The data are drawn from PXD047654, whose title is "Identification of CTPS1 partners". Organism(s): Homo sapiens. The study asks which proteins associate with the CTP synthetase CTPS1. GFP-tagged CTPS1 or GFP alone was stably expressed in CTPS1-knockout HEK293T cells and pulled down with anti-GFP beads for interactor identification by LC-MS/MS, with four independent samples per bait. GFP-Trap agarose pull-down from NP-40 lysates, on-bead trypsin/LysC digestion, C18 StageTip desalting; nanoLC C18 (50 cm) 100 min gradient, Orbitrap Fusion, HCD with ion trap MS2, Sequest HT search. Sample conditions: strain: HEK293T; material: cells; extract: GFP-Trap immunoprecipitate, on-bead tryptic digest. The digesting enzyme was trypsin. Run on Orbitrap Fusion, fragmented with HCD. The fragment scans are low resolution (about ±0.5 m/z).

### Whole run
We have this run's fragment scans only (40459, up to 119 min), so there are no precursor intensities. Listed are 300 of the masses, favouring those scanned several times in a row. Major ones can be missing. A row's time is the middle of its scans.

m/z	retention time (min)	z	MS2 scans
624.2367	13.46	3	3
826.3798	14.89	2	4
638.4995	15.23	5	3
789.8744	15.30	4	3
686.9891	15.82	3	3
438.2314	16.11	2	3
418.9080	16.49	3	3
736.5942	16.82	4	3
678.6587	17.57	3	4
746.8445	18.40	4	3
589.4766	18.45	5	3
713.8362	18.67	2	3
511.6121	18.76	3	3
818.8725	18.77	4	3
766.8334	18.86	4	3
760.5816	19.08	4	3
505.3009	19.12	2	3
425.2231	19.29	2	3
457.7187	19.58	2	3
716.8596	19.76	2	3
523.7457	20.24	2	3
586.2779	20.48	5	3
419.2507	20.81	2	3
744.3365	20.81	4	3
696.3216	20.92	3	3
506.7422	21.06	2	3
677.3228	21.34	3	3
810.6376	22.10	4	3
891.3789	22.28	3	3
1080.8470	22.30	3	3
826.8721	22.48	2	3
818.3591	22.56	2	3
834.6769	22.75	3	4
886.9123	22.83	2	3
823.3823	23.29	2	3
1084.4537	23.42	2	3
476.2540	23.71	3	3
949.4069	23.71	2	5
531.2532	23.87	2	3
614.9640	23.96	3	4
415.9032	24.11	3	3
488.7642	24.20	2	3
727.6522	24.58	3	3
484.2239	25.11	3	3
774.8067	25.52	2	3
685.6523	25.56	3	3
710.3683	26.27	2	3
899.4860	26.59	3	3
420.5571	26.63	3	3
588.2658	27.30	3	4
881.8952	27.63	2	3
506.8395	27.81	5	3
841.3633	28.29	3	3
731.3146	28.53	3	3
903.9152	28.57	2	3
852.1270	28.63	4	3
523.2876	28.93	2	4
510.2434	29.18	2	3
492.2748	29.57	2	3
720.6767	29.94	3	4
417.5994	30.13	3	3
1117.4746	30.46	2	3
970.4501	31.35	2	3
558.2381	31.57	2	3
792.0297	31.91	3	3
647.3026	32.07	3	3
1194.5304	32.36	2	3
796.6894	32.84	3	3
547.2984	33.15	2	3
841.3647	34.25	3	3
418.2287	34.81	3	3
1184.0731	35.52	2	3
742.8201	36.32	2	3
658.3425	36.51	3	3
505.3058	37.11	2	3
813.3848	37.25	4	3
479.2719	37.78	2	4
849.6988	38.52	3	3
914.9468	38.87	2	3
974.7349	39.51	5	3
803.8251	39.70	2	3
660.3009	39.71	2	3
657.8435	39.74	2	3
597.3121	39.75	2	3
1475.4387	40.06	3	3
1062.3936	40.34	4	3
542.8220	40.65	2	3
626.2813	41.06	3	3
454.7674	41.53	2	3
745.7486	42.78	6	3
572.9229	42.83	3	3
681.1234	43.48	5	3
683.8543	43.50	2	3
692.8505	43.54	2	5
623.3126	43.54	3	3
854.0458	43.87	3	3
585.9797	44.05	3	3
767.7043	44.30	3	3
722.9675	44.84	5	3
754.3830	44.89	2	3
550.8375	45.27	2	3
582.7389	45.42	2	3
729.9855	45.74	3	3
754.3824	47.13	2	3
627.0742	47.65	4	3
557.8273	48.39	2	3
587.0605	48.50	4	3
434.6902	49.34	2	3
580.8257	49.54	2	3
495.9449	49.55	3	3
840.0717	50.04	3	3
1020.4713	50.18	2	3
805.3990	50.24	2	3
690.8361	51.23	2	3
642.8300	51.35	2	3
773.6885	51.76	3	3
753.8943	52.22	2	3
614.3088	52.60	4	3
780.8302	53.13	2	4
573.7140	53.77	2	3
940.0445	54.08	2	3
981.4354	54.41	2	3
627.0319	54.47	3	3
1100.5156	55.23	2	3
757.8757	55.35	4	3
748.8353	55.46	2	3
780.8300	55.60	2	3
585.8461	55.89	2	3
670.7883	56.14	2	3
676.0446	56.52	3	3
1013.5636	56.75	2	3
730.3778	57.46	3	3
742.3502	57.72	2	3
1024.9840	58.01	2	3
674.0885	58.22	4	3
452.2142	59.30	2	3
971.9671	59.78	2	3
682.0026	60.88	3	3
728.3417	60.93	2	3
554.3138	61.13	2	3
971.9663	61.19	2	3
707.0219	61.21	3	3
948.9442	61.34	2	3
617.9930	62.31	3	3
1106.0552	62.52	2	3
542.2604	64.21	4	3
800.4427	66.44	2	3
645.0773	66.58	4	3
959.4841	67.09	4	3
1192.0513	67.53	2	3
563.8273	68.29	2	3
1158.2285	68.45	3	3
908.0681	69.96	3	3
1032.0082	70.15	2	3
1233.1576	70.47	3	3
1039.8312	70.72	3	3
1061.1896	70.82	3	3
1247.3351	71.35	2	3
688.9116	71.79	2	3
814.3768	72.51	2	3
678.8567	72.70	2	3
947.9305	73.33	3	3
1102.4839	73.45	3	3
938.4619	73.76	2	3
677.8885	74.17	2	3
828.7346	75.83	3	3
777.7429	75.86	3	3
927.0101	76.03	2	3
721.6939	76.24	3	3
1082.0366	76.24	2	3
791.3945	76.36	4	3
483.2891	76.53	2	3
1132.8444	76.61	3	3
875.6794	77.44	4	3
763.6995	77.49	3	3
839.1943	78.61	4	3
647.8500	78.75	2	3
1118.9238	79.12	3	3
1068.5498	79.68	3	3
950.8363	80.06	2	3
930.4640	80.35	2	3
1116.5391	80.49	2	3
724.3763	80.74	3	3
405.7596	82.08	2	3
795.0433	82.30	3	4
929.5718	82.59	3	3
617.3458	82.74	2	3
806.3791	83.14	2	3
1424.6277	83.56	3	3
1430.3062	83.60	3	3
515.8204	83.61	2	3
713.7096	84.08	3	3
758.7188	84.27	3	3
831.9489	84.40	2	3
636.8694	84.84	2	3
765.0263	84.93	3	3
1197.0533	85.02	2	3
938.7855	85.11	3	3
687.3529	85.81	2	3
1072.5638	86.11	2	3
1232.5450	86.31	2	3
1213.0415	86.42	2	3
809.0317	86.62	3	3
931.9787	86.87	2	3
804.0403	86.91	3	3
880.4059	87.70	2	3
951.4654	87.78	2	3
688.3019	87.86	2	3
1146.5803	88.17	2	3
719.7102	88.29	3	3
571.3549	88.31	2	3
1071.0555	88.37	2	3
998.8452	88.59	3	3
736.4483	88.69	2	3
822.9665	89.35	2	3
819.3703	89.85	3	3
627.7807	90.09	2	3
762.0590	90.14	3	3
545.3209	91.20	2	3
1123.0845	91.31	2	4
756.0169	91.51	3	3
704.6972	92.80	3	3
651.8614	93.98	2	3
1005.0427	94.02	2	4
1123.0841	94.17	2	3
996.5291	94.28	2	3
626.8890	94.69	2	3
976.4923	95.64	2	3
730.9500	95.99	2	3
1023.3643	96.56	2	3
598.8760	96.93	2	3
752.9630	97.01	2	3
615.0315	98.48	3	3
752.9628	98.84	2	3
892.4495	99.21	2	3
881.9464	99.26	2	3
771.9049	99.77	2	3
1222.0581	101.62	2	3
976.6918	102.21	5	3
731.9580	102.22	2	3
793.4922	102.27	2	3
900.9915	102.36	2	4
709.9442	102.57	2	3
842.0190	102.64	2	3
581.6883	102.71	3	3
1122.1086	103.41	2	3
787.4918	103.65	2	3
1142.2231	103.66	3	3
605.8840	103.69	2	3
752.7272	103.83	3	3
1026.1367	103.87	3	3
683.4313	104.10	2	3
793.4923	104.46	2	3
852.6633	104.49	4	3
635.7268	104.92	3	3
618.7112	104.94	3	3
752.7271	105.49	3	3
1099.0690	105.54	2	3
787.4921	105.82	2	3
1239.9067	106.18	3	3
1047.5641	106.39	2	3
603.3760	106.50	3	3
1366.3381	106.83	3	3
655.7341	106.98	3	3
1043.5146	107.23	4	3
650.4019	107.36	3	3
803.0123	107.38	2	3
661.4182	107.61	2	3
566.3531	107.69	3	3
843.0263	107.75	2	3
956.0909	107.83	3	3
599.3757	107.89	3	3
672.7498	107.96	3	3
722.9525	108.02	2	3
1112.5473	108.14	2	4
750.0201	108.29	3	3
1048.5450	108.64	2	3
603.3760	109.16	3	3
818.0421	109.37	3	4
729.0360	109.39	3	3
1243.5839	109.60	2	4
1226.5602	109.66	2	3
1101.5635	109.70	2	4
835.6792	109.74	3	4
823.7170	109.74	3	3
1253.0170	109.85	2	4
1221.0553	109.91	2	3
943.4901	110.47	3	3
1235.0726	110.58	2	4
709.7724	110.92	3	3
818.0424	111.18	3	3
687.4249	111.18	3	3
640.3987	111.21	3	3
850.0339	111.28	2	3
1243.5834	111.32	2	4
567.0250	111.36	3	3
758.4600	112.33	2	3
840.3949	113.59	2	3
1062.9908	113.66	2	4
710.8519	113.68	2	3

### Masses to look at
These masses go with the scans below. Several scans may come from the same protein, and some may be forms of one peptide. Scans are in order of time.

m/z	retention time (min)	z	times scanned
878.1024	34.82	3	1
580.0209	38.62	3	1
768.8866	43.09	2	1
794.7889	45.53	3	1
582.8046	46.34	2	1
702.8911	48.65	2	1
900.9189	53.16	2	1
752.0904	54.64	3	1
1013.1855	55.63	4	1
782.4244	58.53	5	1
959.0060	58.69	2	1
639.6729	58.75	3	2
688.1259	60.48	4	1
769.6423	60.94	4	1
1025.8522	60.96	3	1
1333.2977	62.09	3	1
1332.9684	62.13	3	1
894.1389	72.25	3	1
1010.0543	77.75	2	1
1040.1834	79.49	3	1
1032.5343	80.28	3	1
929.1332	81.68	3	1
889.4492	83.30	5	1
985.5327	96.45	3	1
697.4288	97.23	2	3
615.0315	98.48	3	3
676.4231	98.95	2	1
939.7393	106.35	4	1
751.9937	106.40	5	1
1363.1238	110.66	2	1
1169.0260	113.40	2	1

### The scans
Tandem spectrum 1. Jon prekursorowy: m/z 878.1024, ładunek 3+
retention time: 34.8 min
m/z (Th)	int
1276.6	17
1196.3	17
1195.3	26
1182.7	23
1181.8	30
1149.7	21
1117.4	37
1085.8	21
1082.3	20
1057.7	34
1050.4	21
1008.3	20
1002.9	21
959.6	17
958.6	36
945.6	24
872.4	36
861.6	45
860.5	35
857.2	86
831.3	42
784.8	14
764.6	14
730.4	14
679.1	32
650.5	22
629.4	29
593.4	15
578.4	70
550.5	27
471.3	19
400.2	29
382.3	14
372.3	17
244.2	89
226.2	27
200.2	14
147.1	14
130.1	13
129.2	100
Top hit: AAKEAM[Oxidation]EDGEIDGNKVTLDWAKPK
Estimated probability: 99%
Next best: -
Protein: Nucleolin (NCL, P19338)
Fragment matches:
y1-18: 129.2
y1: 147.1
y2-18: 226.2
y2: 244.2
y3: 372.3
b4-18: 382.3
b4: 400.2
b5: 471.3
y10(2+): 593.4
y5: 629.4
y11(2+): 650.5
y12(2+): 679.1
b7-17: 730.4
y15(2+): 857.2
precursor-18(3+): 872.4
y8: 958.6
y8 iso1: 959.6
b19(2+): 1002.9
y18(2+): 1008.3
y9: 1057.7
y20(2+): 1117.4
y21(2+): 1181.8
b22(2+): 1195.3
b12: 1276.6

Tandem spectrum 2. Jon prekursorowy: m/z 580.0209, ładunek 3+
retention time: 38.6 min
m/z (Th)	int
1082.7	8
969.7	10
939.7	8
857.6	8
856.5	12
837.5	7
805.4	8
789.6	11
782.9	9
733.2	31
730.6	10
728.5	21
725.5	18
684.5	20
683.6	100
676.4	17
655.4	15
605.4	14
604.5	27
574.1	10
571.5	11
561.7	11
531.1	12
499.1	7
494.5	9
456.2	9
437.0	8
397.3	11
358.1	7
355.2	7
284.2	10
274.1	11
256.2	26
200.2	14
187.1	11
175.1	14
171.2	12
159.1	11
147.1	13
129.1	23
Top hit: SSVVPSVILKPENIKK
Estimated probability: 99%
Next best: -
Protein: Origin recognition complex subunit 1 (ORC1, Q13415)
Fragment matches:
y1-18: 129.1
y1: 147.1
b2: 175.1
b3-18: 256.2
b3: 274.1
b4-18: 355.2
y12(3+): 456.2
precursor-18(3+): 574.1
y12(2+): 683.6
y6: 728.5
y13(2+): 733.2
y14(2+): 782.9
y7: 856.5
y7 iso1: 857.6
y8: 969.7
y9: 1082.7

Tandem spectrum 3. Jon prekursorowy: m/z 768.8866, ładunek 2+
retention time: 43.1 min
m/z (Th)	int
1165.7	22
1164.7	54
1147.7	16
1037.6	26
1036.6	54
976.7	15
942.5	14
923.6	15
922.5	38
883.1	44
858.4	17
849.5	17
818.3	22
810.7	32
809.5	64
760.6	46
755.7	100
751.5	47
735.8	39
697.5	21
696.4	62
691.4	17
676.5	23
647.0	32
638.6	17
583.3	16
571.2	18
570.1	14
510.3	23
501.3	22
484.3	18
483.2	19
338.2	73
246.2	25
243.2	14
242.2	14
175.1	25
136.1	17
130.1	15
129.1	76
Top hit: DEKQNLLSVGDYR
Estimated probability: 99%
Next best: -
Protein: SWI/SNF-related matrix-associated actin-dependent regulator of chromatin subfamily A member 5 (SMARCA5, O60264)
Fragment matches:
Imm-Y: 136.1
y1: 175.1
y2: 338.2
b4-18: 483.2
b4: 501.3
y4: 510.3
y11(2+): 647.0
y6: 696.4
y6 iso1: 697.5
y7: 809.5
y7 iso1: 810.7
y8: 922.5
y8 iso1: 923.6
y9: 1036.6
y9 iso1: 1037.6
y10-17: 1147.7
y10: 1164.7
y10 iso1: 1165.7

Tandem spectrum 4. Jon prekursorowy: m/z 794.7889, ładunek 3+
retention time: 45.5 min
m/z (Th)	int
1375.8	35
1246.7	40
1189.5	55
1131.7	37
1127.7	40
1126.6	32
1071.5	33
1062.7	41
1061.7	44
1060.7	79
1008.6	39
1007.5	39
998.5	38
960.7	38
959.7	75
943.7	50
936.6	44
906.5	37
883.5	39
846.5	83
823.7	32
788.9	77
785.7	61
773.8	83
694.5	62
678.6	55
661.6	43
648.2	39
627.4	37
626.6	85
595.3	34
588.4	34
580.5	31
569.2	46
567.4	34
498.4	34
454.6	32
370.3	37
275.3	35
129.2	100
Top hit: KLQKPVEIAEDATLEETLVKK
Estimated probability: 99%
Next best: -
Protein: PIN2/TERF1-interacting telomerase inhibitor 1 (PINX1, Q96BK5)
Fragment matches:
y1-18: 129.2
y2: 275.3
b3: 370.3
b4: 498.4
b10(2+): 569.2
y5: 588.4
b5: 595.3
b11(2+): 626.6
b6: 694.5
precursor-18(3+): 788.9
b7: 823.7
y7: 846.5
b8: 936.6
y8: 959.7
y8 iso1: 960.7
y18(2+): 1007.5
y9: 1060.7
y9 iso1: 1061.7
y19(2+): 1071.5
y20(2+): 1127.7
y10: 1131.7
y11: 1246.7
y12: 1375.8

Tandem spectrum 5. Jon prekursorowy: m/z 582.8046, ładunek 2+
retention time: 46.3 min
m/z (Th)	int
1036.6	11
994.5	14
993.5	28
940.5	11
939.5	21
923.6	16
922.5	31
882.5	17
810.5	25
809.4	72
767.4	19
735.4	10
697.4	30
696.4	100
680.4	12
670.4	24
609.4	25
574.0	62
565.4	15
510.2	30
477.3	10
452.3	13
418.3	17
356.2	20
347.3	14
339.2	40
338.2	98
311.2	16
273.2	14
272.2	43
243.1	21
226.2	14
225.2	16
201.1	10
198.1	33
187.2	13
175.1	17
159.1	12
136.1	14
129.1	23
Against scan 3, this peptide measures about 372.16 Da lighter. Recurring here: scan 3's y1, y2, y4, y6, y7, y8 and y9.
Top hit: QNLLSVGDYR
Estimated probability: 99%
Next best: -
Protein: SWI/SNF-related matrix-associated actin-dependent regulator of chromatin subfamily A member 5 (SMARCA5, O60264)
Fragment matches:
Imm-Y: 136.1
y1: 175.1
b2-18: 225.2
b2: 243.1
y2: 338.2
b3: 356.2
b4-17: 452.3
y4: 510.2
precursor-18(2+): 574.0
y5: 609.4
y6: 696.4
y6 iso1: 697.4
y7: 809.4
y8: 922.5
y8 iso1: 923.6
y9: 1036.6

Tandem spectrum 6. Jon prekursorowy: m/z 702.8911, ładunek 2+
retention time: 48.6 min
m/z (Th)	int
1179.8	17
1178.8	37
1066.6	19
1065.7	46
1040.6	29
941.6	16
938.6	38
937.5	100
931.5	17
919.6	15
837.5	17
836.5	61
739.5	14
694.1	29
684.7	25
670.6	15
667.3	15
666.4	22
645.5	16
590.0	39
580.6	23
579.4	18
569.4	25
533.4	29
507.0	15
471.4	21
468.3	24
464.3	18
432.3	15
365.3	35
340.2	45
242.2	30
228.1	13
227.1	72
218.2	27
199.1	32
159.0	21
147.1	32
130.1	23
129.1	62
Top hit: PELKTGISDVFAK
Estimated probability: 99%
Next best: -
Protein: Nucleolin (NCL, P19338)
Fragment matches:
y1-18: 129.1
y1: 147.1
a2: 199.1
y2: 218.2
b2: 227.1
b3: 340.2
y3: 365.3
y4: 464.3
b4: 468.3
b9(2+): 471.4
y10(2+): 533.4
b5: 569.4
y5: 579.4
y11(2+): 590.0
y12-18(2+): 645.5
y6: 666.4
precursor-18(2+): 694.1
b7: 739.5
y8: 836.5
y8 iso1: 837.5
y9-18: 919.6
y9: 937.5
y9 iso1: 938.6
b9: 941.6
b10: 1040.6
y10: 1065.7
y10 iso1: 1066.6
y11: 1178.8
y11 iso1: 1179.8

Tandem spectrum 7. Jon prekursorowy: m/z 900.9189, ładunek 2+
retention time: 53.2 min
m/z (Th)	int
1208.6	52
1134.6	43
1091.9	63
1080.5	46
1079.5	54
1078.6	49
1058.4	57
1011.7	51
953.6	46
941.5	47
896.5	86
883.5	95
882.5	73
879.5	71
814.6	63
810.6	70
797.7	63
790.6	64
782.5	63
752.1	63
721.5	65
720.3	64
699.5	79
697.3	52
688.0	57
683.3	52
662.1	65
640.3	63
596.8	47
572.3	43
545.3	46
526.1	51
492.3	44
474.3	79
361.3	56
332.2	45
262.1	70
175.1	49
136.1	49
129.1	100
Top hit: YSVDQENNMM[Oxidation]VLVSR
Estimated probability: 80%
Next best: YSVDQENNM[Oxidation]MVLVSR, probability 20%
Protein: StAR-related lipid transfer protein 7, mitochondrial (STARD7, Q9NQZ5)
Fragment matches for the first candidate:
y1: 175.1
y2: 262.1
b3-18: 332.2
y3: 361.3
y4: 474.3
y6: 720.3
y9: 1079.5
y9 iso1: 1080.5
y10: 1208.6

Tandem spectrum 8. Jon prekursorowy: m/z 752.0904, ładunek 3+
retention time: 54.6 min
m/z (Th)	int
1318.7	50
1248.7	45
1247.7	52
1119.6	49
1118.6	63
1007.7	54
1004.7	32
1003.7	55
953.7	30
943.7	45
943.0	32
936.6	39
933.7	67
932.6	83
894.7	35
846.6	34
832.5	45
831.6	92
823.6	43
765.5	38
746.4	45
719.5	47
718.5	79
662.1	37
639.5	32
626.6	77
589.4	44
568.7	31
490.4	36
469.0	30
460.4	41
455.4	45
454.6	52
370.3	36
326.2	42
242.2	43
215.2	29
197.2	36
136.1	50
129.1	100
Relative to scan 4, the neutral mass is about 128.10 Da lighter. The peaks in common include that scan's b3, b7, b8 and b11(2+). Shifted by that mass: that scan's y5 to 460.4 (y4 here), y7 to 718.5 (y6 here), y8 to 831.6 (y7 here), y9 to 932.6 (y8 here), y10 to 1003.7 (y9 here).
Top hit: KLQKPVEIAEDATLEETLVK
Estimated probability: 99%
Next best: -
Protein: PIN2/TERF1-interacting telomerase inhibitor 1 (PINX1, Q96BK5)
Fragment matches:
b2: 242.2
b3: 370.3
y4: 460.4
b8(2+): 469.0
y5: 589.4
b11(2+): 626.6
b12(2+): 662.1
y6: 718.5
y6 iso1: 719.5
precursor-18(3+): 746.4
b7: 823.6
y7: 831.6
y7 iso1: 832.5
y8: 932.6
b8: 936.6
y17(2+): 943.0
y9: 1003.7
y9 iso1: 1004.7
b9: 1007.7
y10: 1118.6
y10 iso1: 1119.6
y11: 1247.7
y11 iso1: 1248.7
y12: 1318.7

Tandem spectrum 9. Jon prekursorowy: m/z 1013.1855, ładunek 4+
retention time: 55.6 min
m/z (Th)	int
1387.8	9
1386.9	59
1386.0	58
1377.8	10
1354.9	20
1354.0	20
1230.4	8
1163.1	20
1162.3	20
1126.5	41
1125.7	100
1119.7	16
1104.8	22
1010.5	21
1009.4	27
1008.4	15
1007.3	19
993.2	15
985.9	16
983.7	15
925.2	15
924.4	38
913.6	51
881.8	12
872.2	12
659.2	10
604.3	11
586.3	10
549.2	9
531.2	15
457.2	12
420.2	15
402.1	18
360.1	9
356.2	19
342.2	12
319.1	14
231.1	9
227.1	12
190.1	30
Top hit: [Acetyl]-M[Oxidation]ETEQPEETFPNTETNGEFGKRPAEDM[Oxidation]EEEQAFK
Estimated probability: 90%
Next best: -
Protein: Heterogeneous nuclear ribonucleoprotein K (HNRNPK, P61978)
Fragment matches:
b1: 190.1
b2: 319.1
b3-18: 402.1
b3: 420.2
b4-18: 531.2
b4: 549.2
y5-18: 604.3
b5-18: 659.2
y24(3+): 924.4
y8-18: 1009.4
y8-18 iso1: 1010.5
b23(2+): 1354.9
y24(2+): 1386.0

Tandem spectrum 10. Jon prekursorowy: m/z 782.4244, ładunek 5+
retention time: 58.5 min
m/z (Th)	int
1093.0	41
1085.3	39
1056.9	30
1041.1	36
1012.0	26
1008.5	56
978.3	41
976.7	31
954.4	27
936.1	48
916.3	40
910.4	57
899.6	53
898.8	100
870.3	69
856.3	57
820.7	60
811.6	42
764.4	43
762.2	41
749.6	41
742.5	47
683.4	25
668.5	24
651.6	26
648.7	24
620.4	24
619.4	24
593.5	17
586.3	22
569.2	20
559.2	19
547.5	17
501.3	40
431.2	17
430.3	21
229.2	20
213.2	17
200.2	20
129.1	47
Top hit: LGPRPVPPPRPESTGTVGPGQAQQRLEQTSSSLAAALR at M+1
Estimated probability: 45%
Next best: -
Protein: Caskin-2 (CASKIN2, Q8WXE0), if the peptide is right
Fragment matches:
y4: 430.3
y5: 501.3
b6: 620.4
y7-18: 683.4
b16(2+): 820.7
b17(2+): 870.3
b18(2+): 898.8
y10: 976.7
b28(3+): 978.3
y19(2+): 1008.5
y20(2+): 1056.9
y21(2+): 1085.3

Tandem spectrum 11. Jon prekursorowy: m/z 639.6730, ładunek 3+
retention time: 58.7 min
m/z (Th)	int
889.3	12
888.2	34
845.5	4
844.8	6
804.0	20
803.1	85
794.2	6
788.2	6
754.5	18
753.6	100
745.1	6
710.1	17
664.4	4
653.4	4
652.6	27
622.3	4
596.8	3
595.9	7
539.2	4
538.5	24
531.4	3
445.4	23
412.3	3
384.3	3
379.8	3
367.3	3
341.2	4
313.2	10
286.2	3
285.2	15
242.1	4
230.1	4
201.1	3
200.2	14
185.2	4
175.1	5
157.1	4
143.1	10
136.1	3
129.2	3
Top hit: AAGLVSDLDADSGLTLSRR
Estimated probability: 99%
Next best: -
Protein: Threonine--tRNA ligase, mitochondrial (TARS2, Q9BW92)
Fragment matches:
b2: 143.1
y1: 175.1
b3: 200.2
a4: 285.2
b4: 313.2
a5: 384.3
b5: 412.3
y8(2+): 445.4
y4: 531.4
y10(2+): 538.5
y11(2+): 595.9
y12(2+): 652.6
y13(2+): 710.1
y14(2+): 753.6
y15(2+): 803.1
y17(2+): 888.2

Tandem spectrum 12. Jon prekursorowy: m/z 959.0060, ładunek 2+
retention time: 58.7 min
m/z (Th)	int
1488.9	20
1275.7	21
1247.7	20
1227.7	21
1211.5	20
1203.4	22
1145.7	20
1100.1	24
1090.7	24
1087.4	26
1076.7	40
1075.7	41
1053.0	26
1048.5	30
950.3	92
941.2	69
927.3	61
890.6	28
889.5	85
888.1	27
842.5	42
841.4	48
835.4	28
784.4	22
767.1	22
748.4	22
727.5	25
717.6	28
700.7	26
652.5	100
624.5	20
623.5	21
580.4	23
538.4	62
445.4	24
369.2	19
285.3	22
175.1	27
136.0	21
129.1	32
Same neutral mass as scan 11, in a different charge state and at about the same time. Recurring here: that scan's y1, y10(2+), y12(2+) and y17(2+).
Top hit: AAGLVSDLDADSGLTLSRR
Estimated probability: 90%
Next best: -
Protein: Threonine--tRNA ligase, mitochondrial (TARS2, Q9BW92)
Fragment matches:
y1: 175.1
a4: 285.3
y10(2+): 538.4
y12(2+): 652.5
b8: 727.5
y7-18: 784.4
y17(2+): 888.1
y8: 889.5
y8 iso1: 890.6
precursor-18(2+): 950.3
y10: 1075.7
y14-17: 1488.9

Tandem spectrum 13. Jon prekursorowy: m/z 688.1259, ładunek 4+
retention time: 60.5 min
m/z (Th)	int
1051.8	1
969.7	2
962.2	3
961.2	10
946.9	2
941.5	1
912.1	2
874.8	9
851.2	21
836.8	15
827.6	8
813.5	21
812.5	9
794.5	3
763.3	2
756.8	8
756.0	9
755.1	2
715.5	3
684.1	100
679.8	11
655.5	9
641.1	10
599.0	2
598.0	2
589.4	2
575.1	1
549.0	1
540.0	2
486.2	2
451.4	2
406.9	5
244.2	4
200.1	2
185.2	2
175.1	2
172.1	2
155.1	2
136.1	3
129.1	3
Top hit: QALGDKIVRDIRPGAAFEPTYIYR
Estimated probability: 90%
Next best: -
Protein: Ubiquitin carboxyl-terminal hydrolase 10 (USP10, Q14694)
Fragment matches:
Imm-Y: 136.1
y1: 175.1
b2: 200.1
y6(2+): 406.9
b18-17(3+) or b18-18(3+): 641.1
y5: 715.5
y19(3+): 756.0
y6: 812.5
y21(3+): 813.5
y14(2+): 827.6
y22(3+): 851.2
y23(3+): 874.8
b18(2+): 969.7

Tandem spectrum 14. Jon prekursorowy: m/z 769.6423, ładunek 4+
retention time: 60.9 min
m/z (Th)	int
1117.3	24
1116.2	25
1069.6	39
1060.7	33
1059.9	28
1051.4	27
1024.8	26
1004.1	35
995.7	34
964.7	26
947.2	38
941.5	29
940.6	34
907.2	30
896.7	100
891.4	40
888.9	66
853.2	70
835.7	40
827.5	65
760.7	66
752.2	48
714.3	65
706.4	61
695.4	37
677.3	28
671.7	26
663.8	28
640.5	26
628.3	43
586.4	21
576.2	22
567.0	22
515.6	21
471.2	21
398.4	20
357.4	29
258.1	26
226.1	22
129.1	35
Top hit: KEVNQDILENTSSVEQELQITTGRESK
Estimated probability: 99%
Next best: -
Protein: Protein ELYS (AHCTF1, Q8WYP5)
Fragment matches:
y1-18: 129.1
b2: 258.1
b4: 471.2
y10(2+): 567.0
y5: 576.2
y6: 677.3
y12(2+): 695.4
b6: 714.3
b7: 827.5
y15(2+): 853.2
y8: 891.4
y16(2+): 896.7
y24(3+): 907.2
b8: 940.6
y17(2+): 947.2
y18(2+): 1004.1
b9: 1069.6
y20-18(2+): 1116.2

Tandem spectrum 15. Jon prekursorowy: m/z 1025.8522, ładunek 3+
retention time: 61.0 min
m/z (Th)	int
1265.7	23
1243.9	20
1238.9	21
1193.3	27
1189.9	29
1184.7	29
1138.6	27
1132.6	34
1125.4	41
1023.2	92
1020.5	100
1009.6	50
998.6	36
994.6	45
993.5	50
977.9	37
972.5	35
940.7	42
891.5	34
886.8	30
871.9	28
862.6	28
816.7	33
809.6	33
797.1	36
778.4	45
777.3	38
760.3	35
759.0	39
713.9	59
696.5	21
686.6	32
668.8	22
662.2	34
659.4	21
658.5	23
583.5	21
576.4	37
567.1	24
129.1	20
The same neutral mass as scan 14, at another charge and at about the same time. The peaks in common include that scan's y5, y8 and y10(2+).
Top hit: KEVNQDILENTSSVEQELQITTGRESK
Estimated probability: 90%
Next best: -
Protein: Protein ELYS (AHCTF1, Q8WYP5)
Fragment matches:
y1-18: 129.1
y10(2+): 567.1
y5: 576.4
b10-18(2+): 583.5
b12(2+): 686.6
b6-18: 696.5
y7: 778.4
y14(2+): 809.6
y8: 891.5
b17(2+): 972.5
y20(2+): 1125.4
y10: 1132.6
y22(2+): 1238.9

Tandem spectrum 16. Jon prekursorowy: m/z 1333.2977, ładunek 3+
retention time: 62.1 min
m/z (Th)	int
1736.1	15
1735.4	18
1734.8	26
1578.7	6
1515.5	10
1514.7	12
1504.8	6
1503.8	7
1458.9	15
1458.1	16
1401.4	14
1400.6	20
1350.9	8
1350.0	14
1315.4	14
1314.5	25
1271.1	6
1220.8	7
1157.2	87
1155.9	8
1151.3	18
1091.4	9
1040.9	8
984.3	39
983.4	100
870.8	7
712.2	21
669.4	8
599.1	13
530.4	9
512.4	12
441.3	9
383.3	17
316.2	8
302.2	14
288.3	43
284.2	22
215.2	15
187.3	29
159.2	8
Top hit: TLSVEPSQQLDTASTEETDPETSQPEPN[Deamidated]RPSELDLR
Estimated probability: 70%
Next best: TLSVEPSQQLDTASTEETDPETSQ[Deamidated]PEPNRPSELDLR, probability 20%
Protein: Gem-associated protein 5 (GEMIN5, Q8TEQ6)
Fragment matches for the first candidate:
a2: 187.3
b2: 215.2
b3-18: 284.2
y2: 288.3
b3: 302.2
b4-18: 383.3
b5-18: 512.4
b5: 530.4
y17(2+): 983.4
y18(2+): 1040.9
y19(2+): 1091.4
y31-18(3+) or y31-17(3+): 1151.3
y20(2+): 1155.9
y31(3+): 1157.2
y21(2+): 1220.8
y22(2+): 1271.1
y23(2+): 1314.5
y24(2+): 1350.0
y25(2+): 1400.6
y26(2+): 1458.1
y27(2+): 1514.7
y28(2+): 1578.7
y31(2+): 1734.8

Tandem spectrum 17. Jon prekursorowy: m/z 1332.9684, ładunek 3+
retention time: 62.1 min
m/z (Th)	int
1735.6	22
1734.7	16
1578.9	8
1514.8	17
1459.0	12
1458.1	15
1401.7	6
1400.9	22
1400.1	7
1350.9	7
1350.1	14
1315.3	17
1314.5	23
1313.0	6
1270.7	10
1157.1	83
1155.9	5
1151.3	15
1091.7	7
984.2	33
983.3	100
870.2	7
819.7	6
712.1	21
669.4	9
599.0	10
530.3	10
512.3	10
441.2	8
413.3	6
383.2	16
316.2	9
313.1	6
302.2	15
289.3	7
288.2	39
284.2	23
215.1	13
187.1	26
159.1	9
Top hit: TLSVEPSQQLDTASTEETDPETSQPEPNRPSELDLR
Estimated probability: 90%
Next best: -
Protein: Gem-associated protein 5 (GEMIN5, Q8TEQ6)
Fragment matches:
a2: 187.1
b2: 215.1
b3-18: 284.2
y2: 288.2
b3: 302.2
b4-18: 383.2
b5-18: 512.3
b5: 530.3
y10(2+): 599.0
y12(2+): 712.1
y14(2+): 819.7
y15(2+): 870.2
y17(2+): 983.3
y22(2+): 1270.7
y23(2+): 1314.5
y24(2+): 1350.1
y25(2+): 1400.1
y26(2+): 1458.1
y31(2+): 1734.7

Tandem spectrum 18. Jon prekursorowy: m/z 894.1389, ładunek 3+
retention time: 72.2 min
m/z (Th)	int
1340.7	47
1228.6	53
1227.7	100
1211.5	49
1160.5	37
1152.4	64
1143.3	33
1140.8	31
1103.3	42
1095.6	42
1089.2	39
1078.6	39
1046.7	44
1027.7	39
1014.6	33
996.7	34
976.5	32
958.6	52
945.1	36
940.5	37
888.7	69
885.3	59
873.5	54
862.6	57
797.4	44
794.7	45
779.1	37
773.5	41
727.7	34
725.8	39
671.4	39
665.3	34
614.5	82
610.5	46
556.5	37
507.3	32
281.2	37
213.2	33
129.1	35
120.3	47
Top hit: REPENEEEVDILSLSEPVKINIK
Estimated probability: 90%
Next best: -
Protein: YEATS domain-containing protein 2 (YEATS2, Q9ULM3)
Fragment matches:
a1 or y1-18: 129.1
b8(2+): 507.3
y11(2+) or b10(2+): 614.5
y13(2+) or b12(2+): 727.7
y8: 940.5
y9: 1027.7
y10: 1140.8
b21(2+): 1211.5
y11: 1227.7
y11 iso1: 1228.6
b11 or y12: 1340.7

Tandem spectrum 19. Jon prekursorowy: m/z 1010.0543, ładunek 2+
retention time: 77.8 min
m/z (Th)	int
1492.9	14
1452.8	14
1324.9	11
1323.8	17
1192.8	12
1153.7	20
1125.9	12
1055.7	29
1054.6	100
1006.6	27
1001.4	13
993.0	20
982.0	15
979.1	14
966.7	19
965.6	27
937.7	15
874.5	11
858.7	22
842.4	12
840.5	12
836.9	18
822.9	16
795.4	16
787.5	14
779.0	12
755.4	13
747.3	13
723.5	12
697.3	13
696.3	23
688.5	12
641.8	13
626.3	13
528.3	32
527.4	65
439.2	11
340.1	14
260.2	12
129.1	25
Top hit: [Gln->pyro-Glu]-QVEVKEGLVPVSEDPVAIK
Estimated probability: 99%
Next best: -
Protein: Ubiquitin carboxyl-terminal hydrolase 10 (USP10, Q14694)
Fragment matches:
y1-18: 129.1
y2: 260.2
b3: 340.1
b4: 439.2
y5: 527.4
b6: 696.3
b6 iso1: 697.3
b15(2+): 795.4
y8-18 or y16(2+): 840.5
y8: 858.7
b9: 965.6
b9 iso1: 966.7
precursor-18(2+): 1001.4
y10: 1054.6
y10 iso1: 1055.7
y11: 1153.7
y13: 1323.8
y13 iso1: 1324.9
y14: 1452.8
b14: 1492.9

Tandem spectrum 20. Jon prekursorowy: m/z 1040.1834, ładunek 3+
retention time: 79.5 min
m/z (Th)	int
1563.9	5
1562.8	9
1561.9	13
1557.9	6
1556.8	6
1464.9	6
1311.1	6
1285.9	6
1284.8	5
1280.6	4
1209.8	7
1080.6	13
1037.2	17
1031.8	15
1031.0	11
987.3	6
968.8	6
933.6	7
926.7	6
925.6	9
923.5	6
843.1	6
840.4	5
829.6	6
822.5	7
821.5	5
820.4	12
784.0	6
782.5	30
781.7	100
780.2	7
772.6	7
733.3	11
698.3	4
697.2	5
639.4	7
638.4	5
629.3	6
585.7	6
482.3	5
Top hit: ASNPEPSFKANENGLPPSSIFLSPNEAFR at M+1
Estimated probability: 90%
Next best: -
Protein: BCL-6 corepressor (BCOR, Q6W2J9)
Fragment matches:
b5-17: 482.3
y6: 733.3
y14-18(2+): 772.6
y14(2+): 781.7
y7: 820.4
y7 iso1: 821.5
y17(2+): 923.5
y8: 933.6
y9: 1080.6
y11: 1280.6
y13: 1464.9
b15: 1556.8
b15 iso1: 1557.9
y14: 1561.9
y14 iso1: 1562.8

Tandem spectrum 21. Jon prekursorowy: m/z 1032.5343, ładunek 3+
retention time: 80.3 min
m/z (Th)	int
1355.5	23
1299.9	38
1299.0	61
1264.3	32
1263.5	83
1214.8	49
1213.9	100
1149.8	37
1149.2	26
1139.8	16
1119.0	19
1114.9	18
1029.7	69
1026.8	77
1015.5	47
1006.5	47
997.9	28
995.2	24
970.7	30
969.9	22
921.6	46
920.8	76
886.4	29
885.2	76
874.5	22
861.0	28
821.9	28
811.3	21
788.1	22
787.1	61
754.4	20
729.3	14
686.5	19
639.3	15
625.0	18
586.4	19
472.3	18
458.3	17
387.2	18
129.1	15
Top hit: LSDALAVEDDQVAPVPLNVVETSSSVRER
Estimated probability: 90%
Next best: -
Protein: Kinectin (KTN1, Q86UP2)
Fragment matches:
b4: 387.2
y11(2+): 625.0
y14(2+): 787.1
b16(2+): 811.3
y16(2+): 885.2
y17(2+): 920.8
y28(3+): 995.2
precursor-18(3+): 1026.8
b10: 1029.7
y21(2+): 1149.2
y10: 1149.8
y22(2+): 1213.9
y23(2+): 1263.5
y24(2+): 1299.0
y25(2+): 1355.5

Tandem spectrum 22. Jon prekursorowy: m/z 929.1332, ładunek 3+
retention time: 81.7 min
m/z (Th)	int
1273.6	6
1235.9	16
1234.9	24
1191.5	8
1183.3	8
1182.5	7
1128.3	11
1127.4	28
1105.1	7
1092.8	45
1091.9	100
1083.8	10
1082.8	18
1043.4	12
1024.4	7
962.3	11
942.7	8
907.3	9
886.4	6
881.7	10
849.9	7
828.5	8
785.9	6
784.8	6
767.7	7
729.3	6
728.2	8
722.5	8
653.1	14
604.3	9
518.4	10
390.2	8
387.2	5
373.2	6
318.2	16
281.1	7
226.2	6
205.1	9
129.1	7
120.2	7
Top hit: M[Oxidation]GLSQAPPVSWNGERESDVVQELLK
Estimated probability: 90%
Next best: -
Protein: Ubiquitin carboxyl-terminal hydrolase 36 (USP36, Q9P275)
Fragment matches:
a1: 120.2
y1-18: 129.1
b2: 205.1
b3: 318.2
y3: 373.2
b4-18: 387.2
b6: 604.3
y19(3+): 728.2
y7: 828.5
y18(2+): 1043.4
y19-18(2+): 1082.8
y19(2+): 1091.9
y20(2+): 1127.4
y21(2+): 1191.5
y22(2+): 1234.9

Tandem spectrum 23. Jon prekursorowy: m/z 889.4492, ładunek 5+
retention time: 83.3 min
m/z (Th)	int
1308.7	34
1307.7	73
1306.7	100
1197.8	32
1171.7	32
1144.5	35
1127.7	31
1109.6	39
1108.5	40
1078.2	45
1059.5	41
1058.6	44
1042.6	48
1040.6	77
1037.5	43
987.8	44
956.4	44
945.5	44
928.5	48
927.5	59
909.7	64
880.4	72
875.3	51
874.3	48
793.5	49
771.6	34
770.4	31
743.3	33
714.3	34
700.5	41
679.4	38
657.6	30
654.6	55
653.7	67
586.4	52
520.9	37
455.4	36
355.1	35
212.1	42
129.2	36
Top hit: IHYLDTTTLIEPAPRYPSPPM[Oxidation]GSVSAPNLPTAEDNLEYVR at M+2
Estimated probability: 90%
Next best: -
Protein: Crk-like protein (CRKL, P46109)
Fragment matches:
b10(2+): 586.4
y5: 679.4
b6: 743.3
y6: 793.5
b8-18: 927.5
b8: 945.5
y8: 1037.5
b9-18: 1040.6
b9: 1058.6
y9: 1108.5
b10: 1171.7
y11: 1306.7
y11 iso1: 1307.7

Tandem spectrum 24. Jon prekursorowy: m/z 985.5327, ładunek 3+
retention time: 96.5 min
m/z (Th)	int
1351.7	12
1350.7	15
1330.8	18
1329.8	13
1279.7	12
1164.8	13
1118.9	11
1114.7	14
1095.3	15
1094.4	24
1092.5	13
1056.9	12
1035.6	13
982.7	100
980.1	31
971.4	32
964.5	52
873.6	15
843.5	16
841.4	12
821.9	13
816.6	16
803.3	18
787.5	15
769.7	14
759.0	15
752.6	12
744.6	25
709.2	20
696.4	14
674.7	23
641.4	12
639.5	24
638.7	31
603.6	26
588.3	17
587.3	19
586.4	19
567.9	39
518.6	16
Top hit: RIEPLSPELVAAASAVADSLPFDKQTTK
Estimated probability: 90%
Next best: -
Protein: Small ribosomal subunit protein mS31 (MRPS31, Q92665)
Fragment matches:
b9(2+): 518.6
b10(2+): 567.9
y5-18: 587.3
b11(2+): 603.6
b12(2+): 638.7
b13(2+): 674.7
b6: 696.4
b15-18(2+): 744.6
b16(2+): 803.3
y8: 964.5
b9: 1035.6
y10 or y23-18(2+): 1164.8
y11: 1279.7
b13-18: 1329.8
b13-17: 1330.8
y12: 1350.7
y12 iso1: 1351.7

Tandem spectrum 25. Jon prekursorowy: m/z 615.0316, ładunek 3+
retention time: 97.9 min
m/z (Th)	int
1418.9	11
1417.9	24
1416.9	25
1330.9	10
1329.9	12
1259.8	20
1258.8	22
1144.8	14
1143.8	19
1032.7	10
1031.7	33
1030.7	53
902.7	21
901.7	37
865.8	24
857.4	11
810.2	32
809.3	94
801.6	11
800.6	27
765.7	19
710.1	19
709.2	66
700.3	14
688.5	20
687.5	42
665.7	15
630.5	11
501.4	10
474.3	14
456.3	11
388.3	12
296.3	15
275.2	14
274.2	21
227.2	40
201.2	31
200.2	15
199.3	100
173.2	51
Top hit: ILSISADIETIGEILKK
Estimated probability: 99%
Next best: -
Protein: Heterogeneous nuclear ribonucleoprotein K (HNRNPK, P61978)
Fragment matches:
a2: 199.3
b2: 227.2
y2: 275.2
b3-18: 296.3
y3: 388.3
y4: 501.4
y5: 630.5
y12(2+): 665.7
y6: 687.5
y6 iso1: 688.5
y13(2+): 709.2
y14(2+): 765.7
y7: 800.6
y7 iso1: 801.6
y15(2+): 809.3
y16(2+): 865.8
y8: 901.7
y8 iso1: 902.7
y9: 1030.7
y9 iso1: 1031.7
y10: 1143.8
y10 iso1: 1144.8
y11: 1258.8
y11 iso1: 1259.8
y12: 1329.9
y12 iso1: 1330.9
y13: 1416.9
y13 iso1: 1417.9

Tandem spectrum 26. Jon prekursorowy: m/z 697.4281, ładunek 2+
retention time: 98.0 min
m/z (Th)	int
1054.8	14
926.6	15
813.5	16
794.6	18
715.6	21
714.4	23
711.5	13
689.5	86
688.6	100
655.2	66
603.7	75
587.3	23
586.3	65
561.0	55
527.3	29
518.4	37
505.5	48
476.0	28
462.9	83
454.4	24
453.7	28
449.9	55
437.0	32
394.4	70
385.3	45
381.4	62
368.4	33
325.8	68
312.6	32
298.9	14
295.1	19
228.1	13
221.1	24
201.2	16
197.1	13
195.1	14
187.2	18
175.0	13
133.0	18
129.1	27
Top hit: not identified

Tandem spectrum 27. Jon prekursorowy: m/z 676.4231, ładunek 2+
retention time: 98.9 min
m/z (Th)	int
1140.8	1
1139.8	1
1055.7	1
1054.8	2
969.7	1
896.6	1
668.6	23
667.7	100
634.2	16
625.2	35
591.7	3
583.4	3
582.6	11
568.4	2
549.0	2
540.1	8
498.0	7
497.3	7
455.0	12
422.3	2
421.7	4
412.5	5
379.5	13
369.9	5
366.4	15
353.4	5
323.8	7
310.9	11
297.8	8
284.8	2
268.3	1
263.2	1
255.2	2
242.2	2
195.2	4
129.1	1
Top hit: no peptide assigned

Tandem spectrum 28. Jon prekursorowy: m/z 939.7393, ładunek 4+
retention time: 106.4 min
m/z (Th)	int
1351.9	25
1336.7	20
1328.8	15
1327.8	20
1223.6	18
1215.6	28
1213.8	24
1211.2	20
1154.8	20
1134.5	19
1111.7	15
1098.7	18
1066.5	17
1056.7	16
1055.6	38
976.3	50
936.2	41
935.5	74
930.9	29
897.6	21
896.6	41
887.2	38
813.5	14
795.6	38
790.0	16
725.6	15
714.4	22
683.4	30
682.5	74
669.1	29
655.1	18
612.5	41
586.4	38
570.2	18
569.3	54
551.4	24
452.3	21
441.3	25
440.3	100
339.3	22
Top hit: IGDQEFDHLPALLEFYKIHYLDTTTLIEPAPR
Estimated probability: 90%
Next best: -
Protein: Crk-like protein (CRKL, P46109)
Fragment matches:
y4: 440.3
y4 iso1: 441.3
y5-18: 551.4
y5: 569.3
y5 iso1: 570.2
b11(2+): 612.5
b12(2+): 669.1
y6: 682.5
y6 iso1: 683.4
b13(2+): 725.6
b14(2+): 790.0
y7: 795.6
b22(3+): 887.2
y8: 896.6
y8 iso1: 897.6
precursor-18(4+): 935.5
b16-18(2+): 936.2
b9: 1055.6
b9 iso1: 1056.7
y10: 1098.7
y11: 1213.8
b20(2+): 1215.6
b11: 1223.6
b12: 1336.7

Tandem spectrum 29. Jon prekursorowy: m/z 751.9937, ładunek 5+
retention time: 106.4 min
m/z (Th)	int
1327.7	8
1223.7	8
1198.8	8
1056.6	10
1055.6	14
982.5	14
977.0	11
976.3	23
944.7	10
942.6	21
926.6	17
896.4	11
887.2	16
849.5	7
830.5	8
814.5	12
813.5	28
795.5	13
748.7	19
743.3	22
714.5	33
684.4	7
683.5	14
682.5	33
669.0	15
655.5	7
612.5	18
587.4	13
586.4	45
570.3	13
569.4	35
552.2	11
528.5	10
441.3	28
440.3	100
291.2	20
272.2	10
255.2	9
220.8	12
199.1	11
Same neutral mass as scan 28, at another charge and at about the same time. The peaks in common include that scan's b11(2+), b12(2+), b22(3+), y4, y5, y6, y7 and y8.
Top hit: IGDQEFDHLPALLEFYKIHYLDTTTLIEPAPR
Estimated probability: 90%
Next best: -
Protein: Crk-like protein (CRKL, P46109)
Fragment matches:
y4(2+): 220.8
y2-17: 255.2
y2: 272.2
y4: 440.3
y4 iso1: 441.3
b9(2+): 528.5
y5: 569.4
y5 iso1: 570.3
b11(2+): 612.5
b12(2+): 669.0
y6: 682.5
y6 iso1: 683.5
precursor-18(5+): 748.7
y7: 795.5
b22(3+): 887.2
y8: 896.4
b8: 942.6
b9: 1055.6
b9 iso1: 1056.6
b11: 1223.7

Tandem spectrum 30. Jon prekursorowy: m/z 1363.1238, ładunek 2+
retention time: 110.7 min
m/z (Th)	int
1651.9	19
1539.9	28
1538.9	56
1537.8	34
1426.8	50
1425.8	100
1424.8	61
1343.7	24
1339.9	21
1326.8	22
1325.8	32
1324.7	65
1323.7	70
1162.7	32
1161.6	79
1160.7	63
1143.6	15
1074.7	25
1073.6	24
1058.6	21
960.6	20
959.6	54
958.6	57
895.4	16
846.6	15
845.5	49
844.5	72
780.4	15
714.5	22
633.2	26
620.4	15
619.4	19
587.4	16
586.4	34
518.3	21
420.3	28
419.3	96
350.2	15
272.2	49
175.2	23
Top hit: SFDENGFDYLLTYSDNPQTVFPR
Estimated probability: 99%
Next best: -
Protein: StAR-related lipid transfer protein 7, mitochondrial (STARD7, Q9NQZ5)
Fragment matches:
y1: 175.2
y2: 272.2
b3: 350.2
y3: 419.3
y3 iso1: 420.3
y4: 518.3
y5: 619.4
b6-17: 633.2
b7-17: 780.4
y7: 844.5
y7 iso1: 845.5
b8-17: 895.4
y8: 958.6
y9: 1073.6
y10-17: 1143.6
y10: 1160.7
y11: 1323.7
y11 iso1: 1324.7
y12: 1424.8
y13: 1537.8

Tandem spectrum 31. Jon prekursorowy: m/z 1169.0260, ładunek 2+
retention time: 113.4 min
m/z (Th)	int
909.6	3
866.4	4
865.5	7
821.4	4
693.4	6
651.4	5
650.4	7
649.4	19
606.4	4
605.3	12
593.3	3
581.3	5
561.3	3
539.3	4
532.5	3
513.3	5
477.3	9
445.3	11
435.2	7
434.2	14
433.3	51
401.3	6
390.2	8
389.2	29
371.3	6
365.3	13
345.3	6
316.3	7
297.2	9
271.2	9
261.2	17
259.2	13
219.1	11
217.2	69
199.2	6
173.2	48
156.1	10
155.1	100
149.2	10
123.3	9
Top hit: no peptide assigned

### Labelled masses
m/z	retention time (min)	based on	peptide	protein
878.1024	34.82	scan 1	AAKEAM[Oxidation]EDGEIDGNKVTLDWAKPK	NCL
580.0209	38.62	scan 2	SSVVPSVILKPENIKK	ORC1
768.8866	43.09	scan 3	DEKQNLLSVGDYR	SMARCA5
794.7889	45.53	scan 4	KLQKPVEIAEDATLEETLVKK	PINX1
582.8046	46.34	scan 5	QNLLSVGDYR	SMARCA5
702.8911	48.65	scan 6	PELKTGISDVFAK	NCL
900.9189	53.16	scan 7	YSVDQENNMM[Oxidation]VLVSR (site uncertain)	STARD7
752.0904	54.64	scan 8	KLQKPVEIAEDATLEETLVK	PINX1
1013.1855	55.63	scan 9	[Acetyl]-M[Oxidation]ETEQPEETFPNTETNGEFGKRPAEDM[Oxidation]EEEQAFK	HNRNPK
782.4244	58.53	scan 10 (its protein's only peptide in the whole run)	LGPRPVPPPRPESTGTVGPGQAQQRLEQTSSSLAAALR at M+1 (only a guess)	CASKIN2, if the peptide is right (rests on one peptide)
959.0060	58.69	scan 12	AAGLVSDLDADSGLTLSRR	TARS2
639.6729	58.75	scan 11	AAGLVSDLDADSGLTLSRR	TARS2
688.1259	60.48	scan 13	QALGDKIVRDIRPGAAFEPTYIYR	USP10
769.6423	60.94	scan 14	KEVNQDILENTSSVEQELQITTGRESK	AHCTF1
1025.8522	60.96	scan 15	KEVNQDILENTSSVEQELQITTGRESK	AHCTF1
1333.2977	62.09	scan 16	TLSVEPSQQLDTASTEETDPETSQPEPN[Deamidated]RPSELDLR (site uncertain)	GEMIN5
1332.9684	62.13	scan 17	TLSVEPSQQLDTASTEETDPETSQPEPNRPSELDLR	GEMIN5
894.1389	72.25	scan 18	REPENEEEVDILSLSEPVKINIK	YEATS2
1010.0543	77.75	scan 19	[Gln->pyro-Glu]-QVEVKEGLVPVSEDPVAIK	USP10
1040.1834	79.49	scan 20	ASNPEPSFKANENGLPPSSIFLSPNEAFR at M+1	BCOR
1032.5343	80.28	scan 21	LSDALAVEDDQVAPVPLNVVETSSSVRER	KTN1
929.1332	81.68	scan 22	M[Oxidation]GLSQAPPVSWNGERESDVVQELLK	USP36
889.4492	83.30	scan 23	IHYLDTTTLIEPAPRYPSPPM[Oxidation]GSVSAPNLPTAEDNLEYVR at M+2	CRKL
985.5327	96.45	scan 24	RIEPLSPELVAAASAVADSLPFDKQTTK	MRPS31
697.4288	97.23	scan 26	unknown	-
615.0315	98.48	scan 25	ILSISADIETIGEILKK	HNRNPK
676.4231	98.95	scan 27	unknown	-
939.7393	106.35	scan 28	IGDQEFDHLPALLEFYKIHYLDTTTLIEPAPR	CRKL
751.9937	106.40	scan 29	IGDQEFDHLPALLEFYKIHYLDTTTLIEPAPR	CRKL
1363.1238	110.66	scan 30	SFDENGFDYLLTYSDNPQTVFPR	STARD7
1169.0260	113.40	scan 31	unknown	-

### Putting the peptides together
- Scans 1 and 6: 2 peptides of Nucleolin (NCL, P19338). These scans cover residues 321-333 and 625-648 of its 710 residues.
- Scans 3 and 5: 2 peptides of SWI/SNF-related matrix-associated actin-dependent regulator of chromatin subfamily A member 5 (SMARCA5, O60264). These scans cover residues 130-142 of its 1052 residues.
- Scans 4 and 8: 2 peptides of PIN2/TERF1-interacting telomerase inhibitor 1 (PINX1, Q96BK5). These scans cover residues 301-321 of its 328 residues.
- Scans 7 and 30: 2 peptides of StAR-related lipid transfer protein 7, mitochondrial (STARD7, Q9NQZ5). These scans cover residues 234-248 and 278-300 of its 370 residues.
- Scans 9 and 25: 2 peptides of Heterogeneous nuclear ribonucleoprotein K (HNRNPK, P61978). These scans cover residues 1-34 and 87-103 of its 463 residues.
- Scans 13 and 19: 2 peptides of Ubiquitin carboxyl-terminal hydrolase 10 (USP10, Q14694). These scans cover residues 377-395 and 483-506 of its 798 residues.
- Scans 23, 28 and 29: 2 peptides of Crk-like protein (CRKL, P46109). These scans cover residues 73-129 of its 303 residues.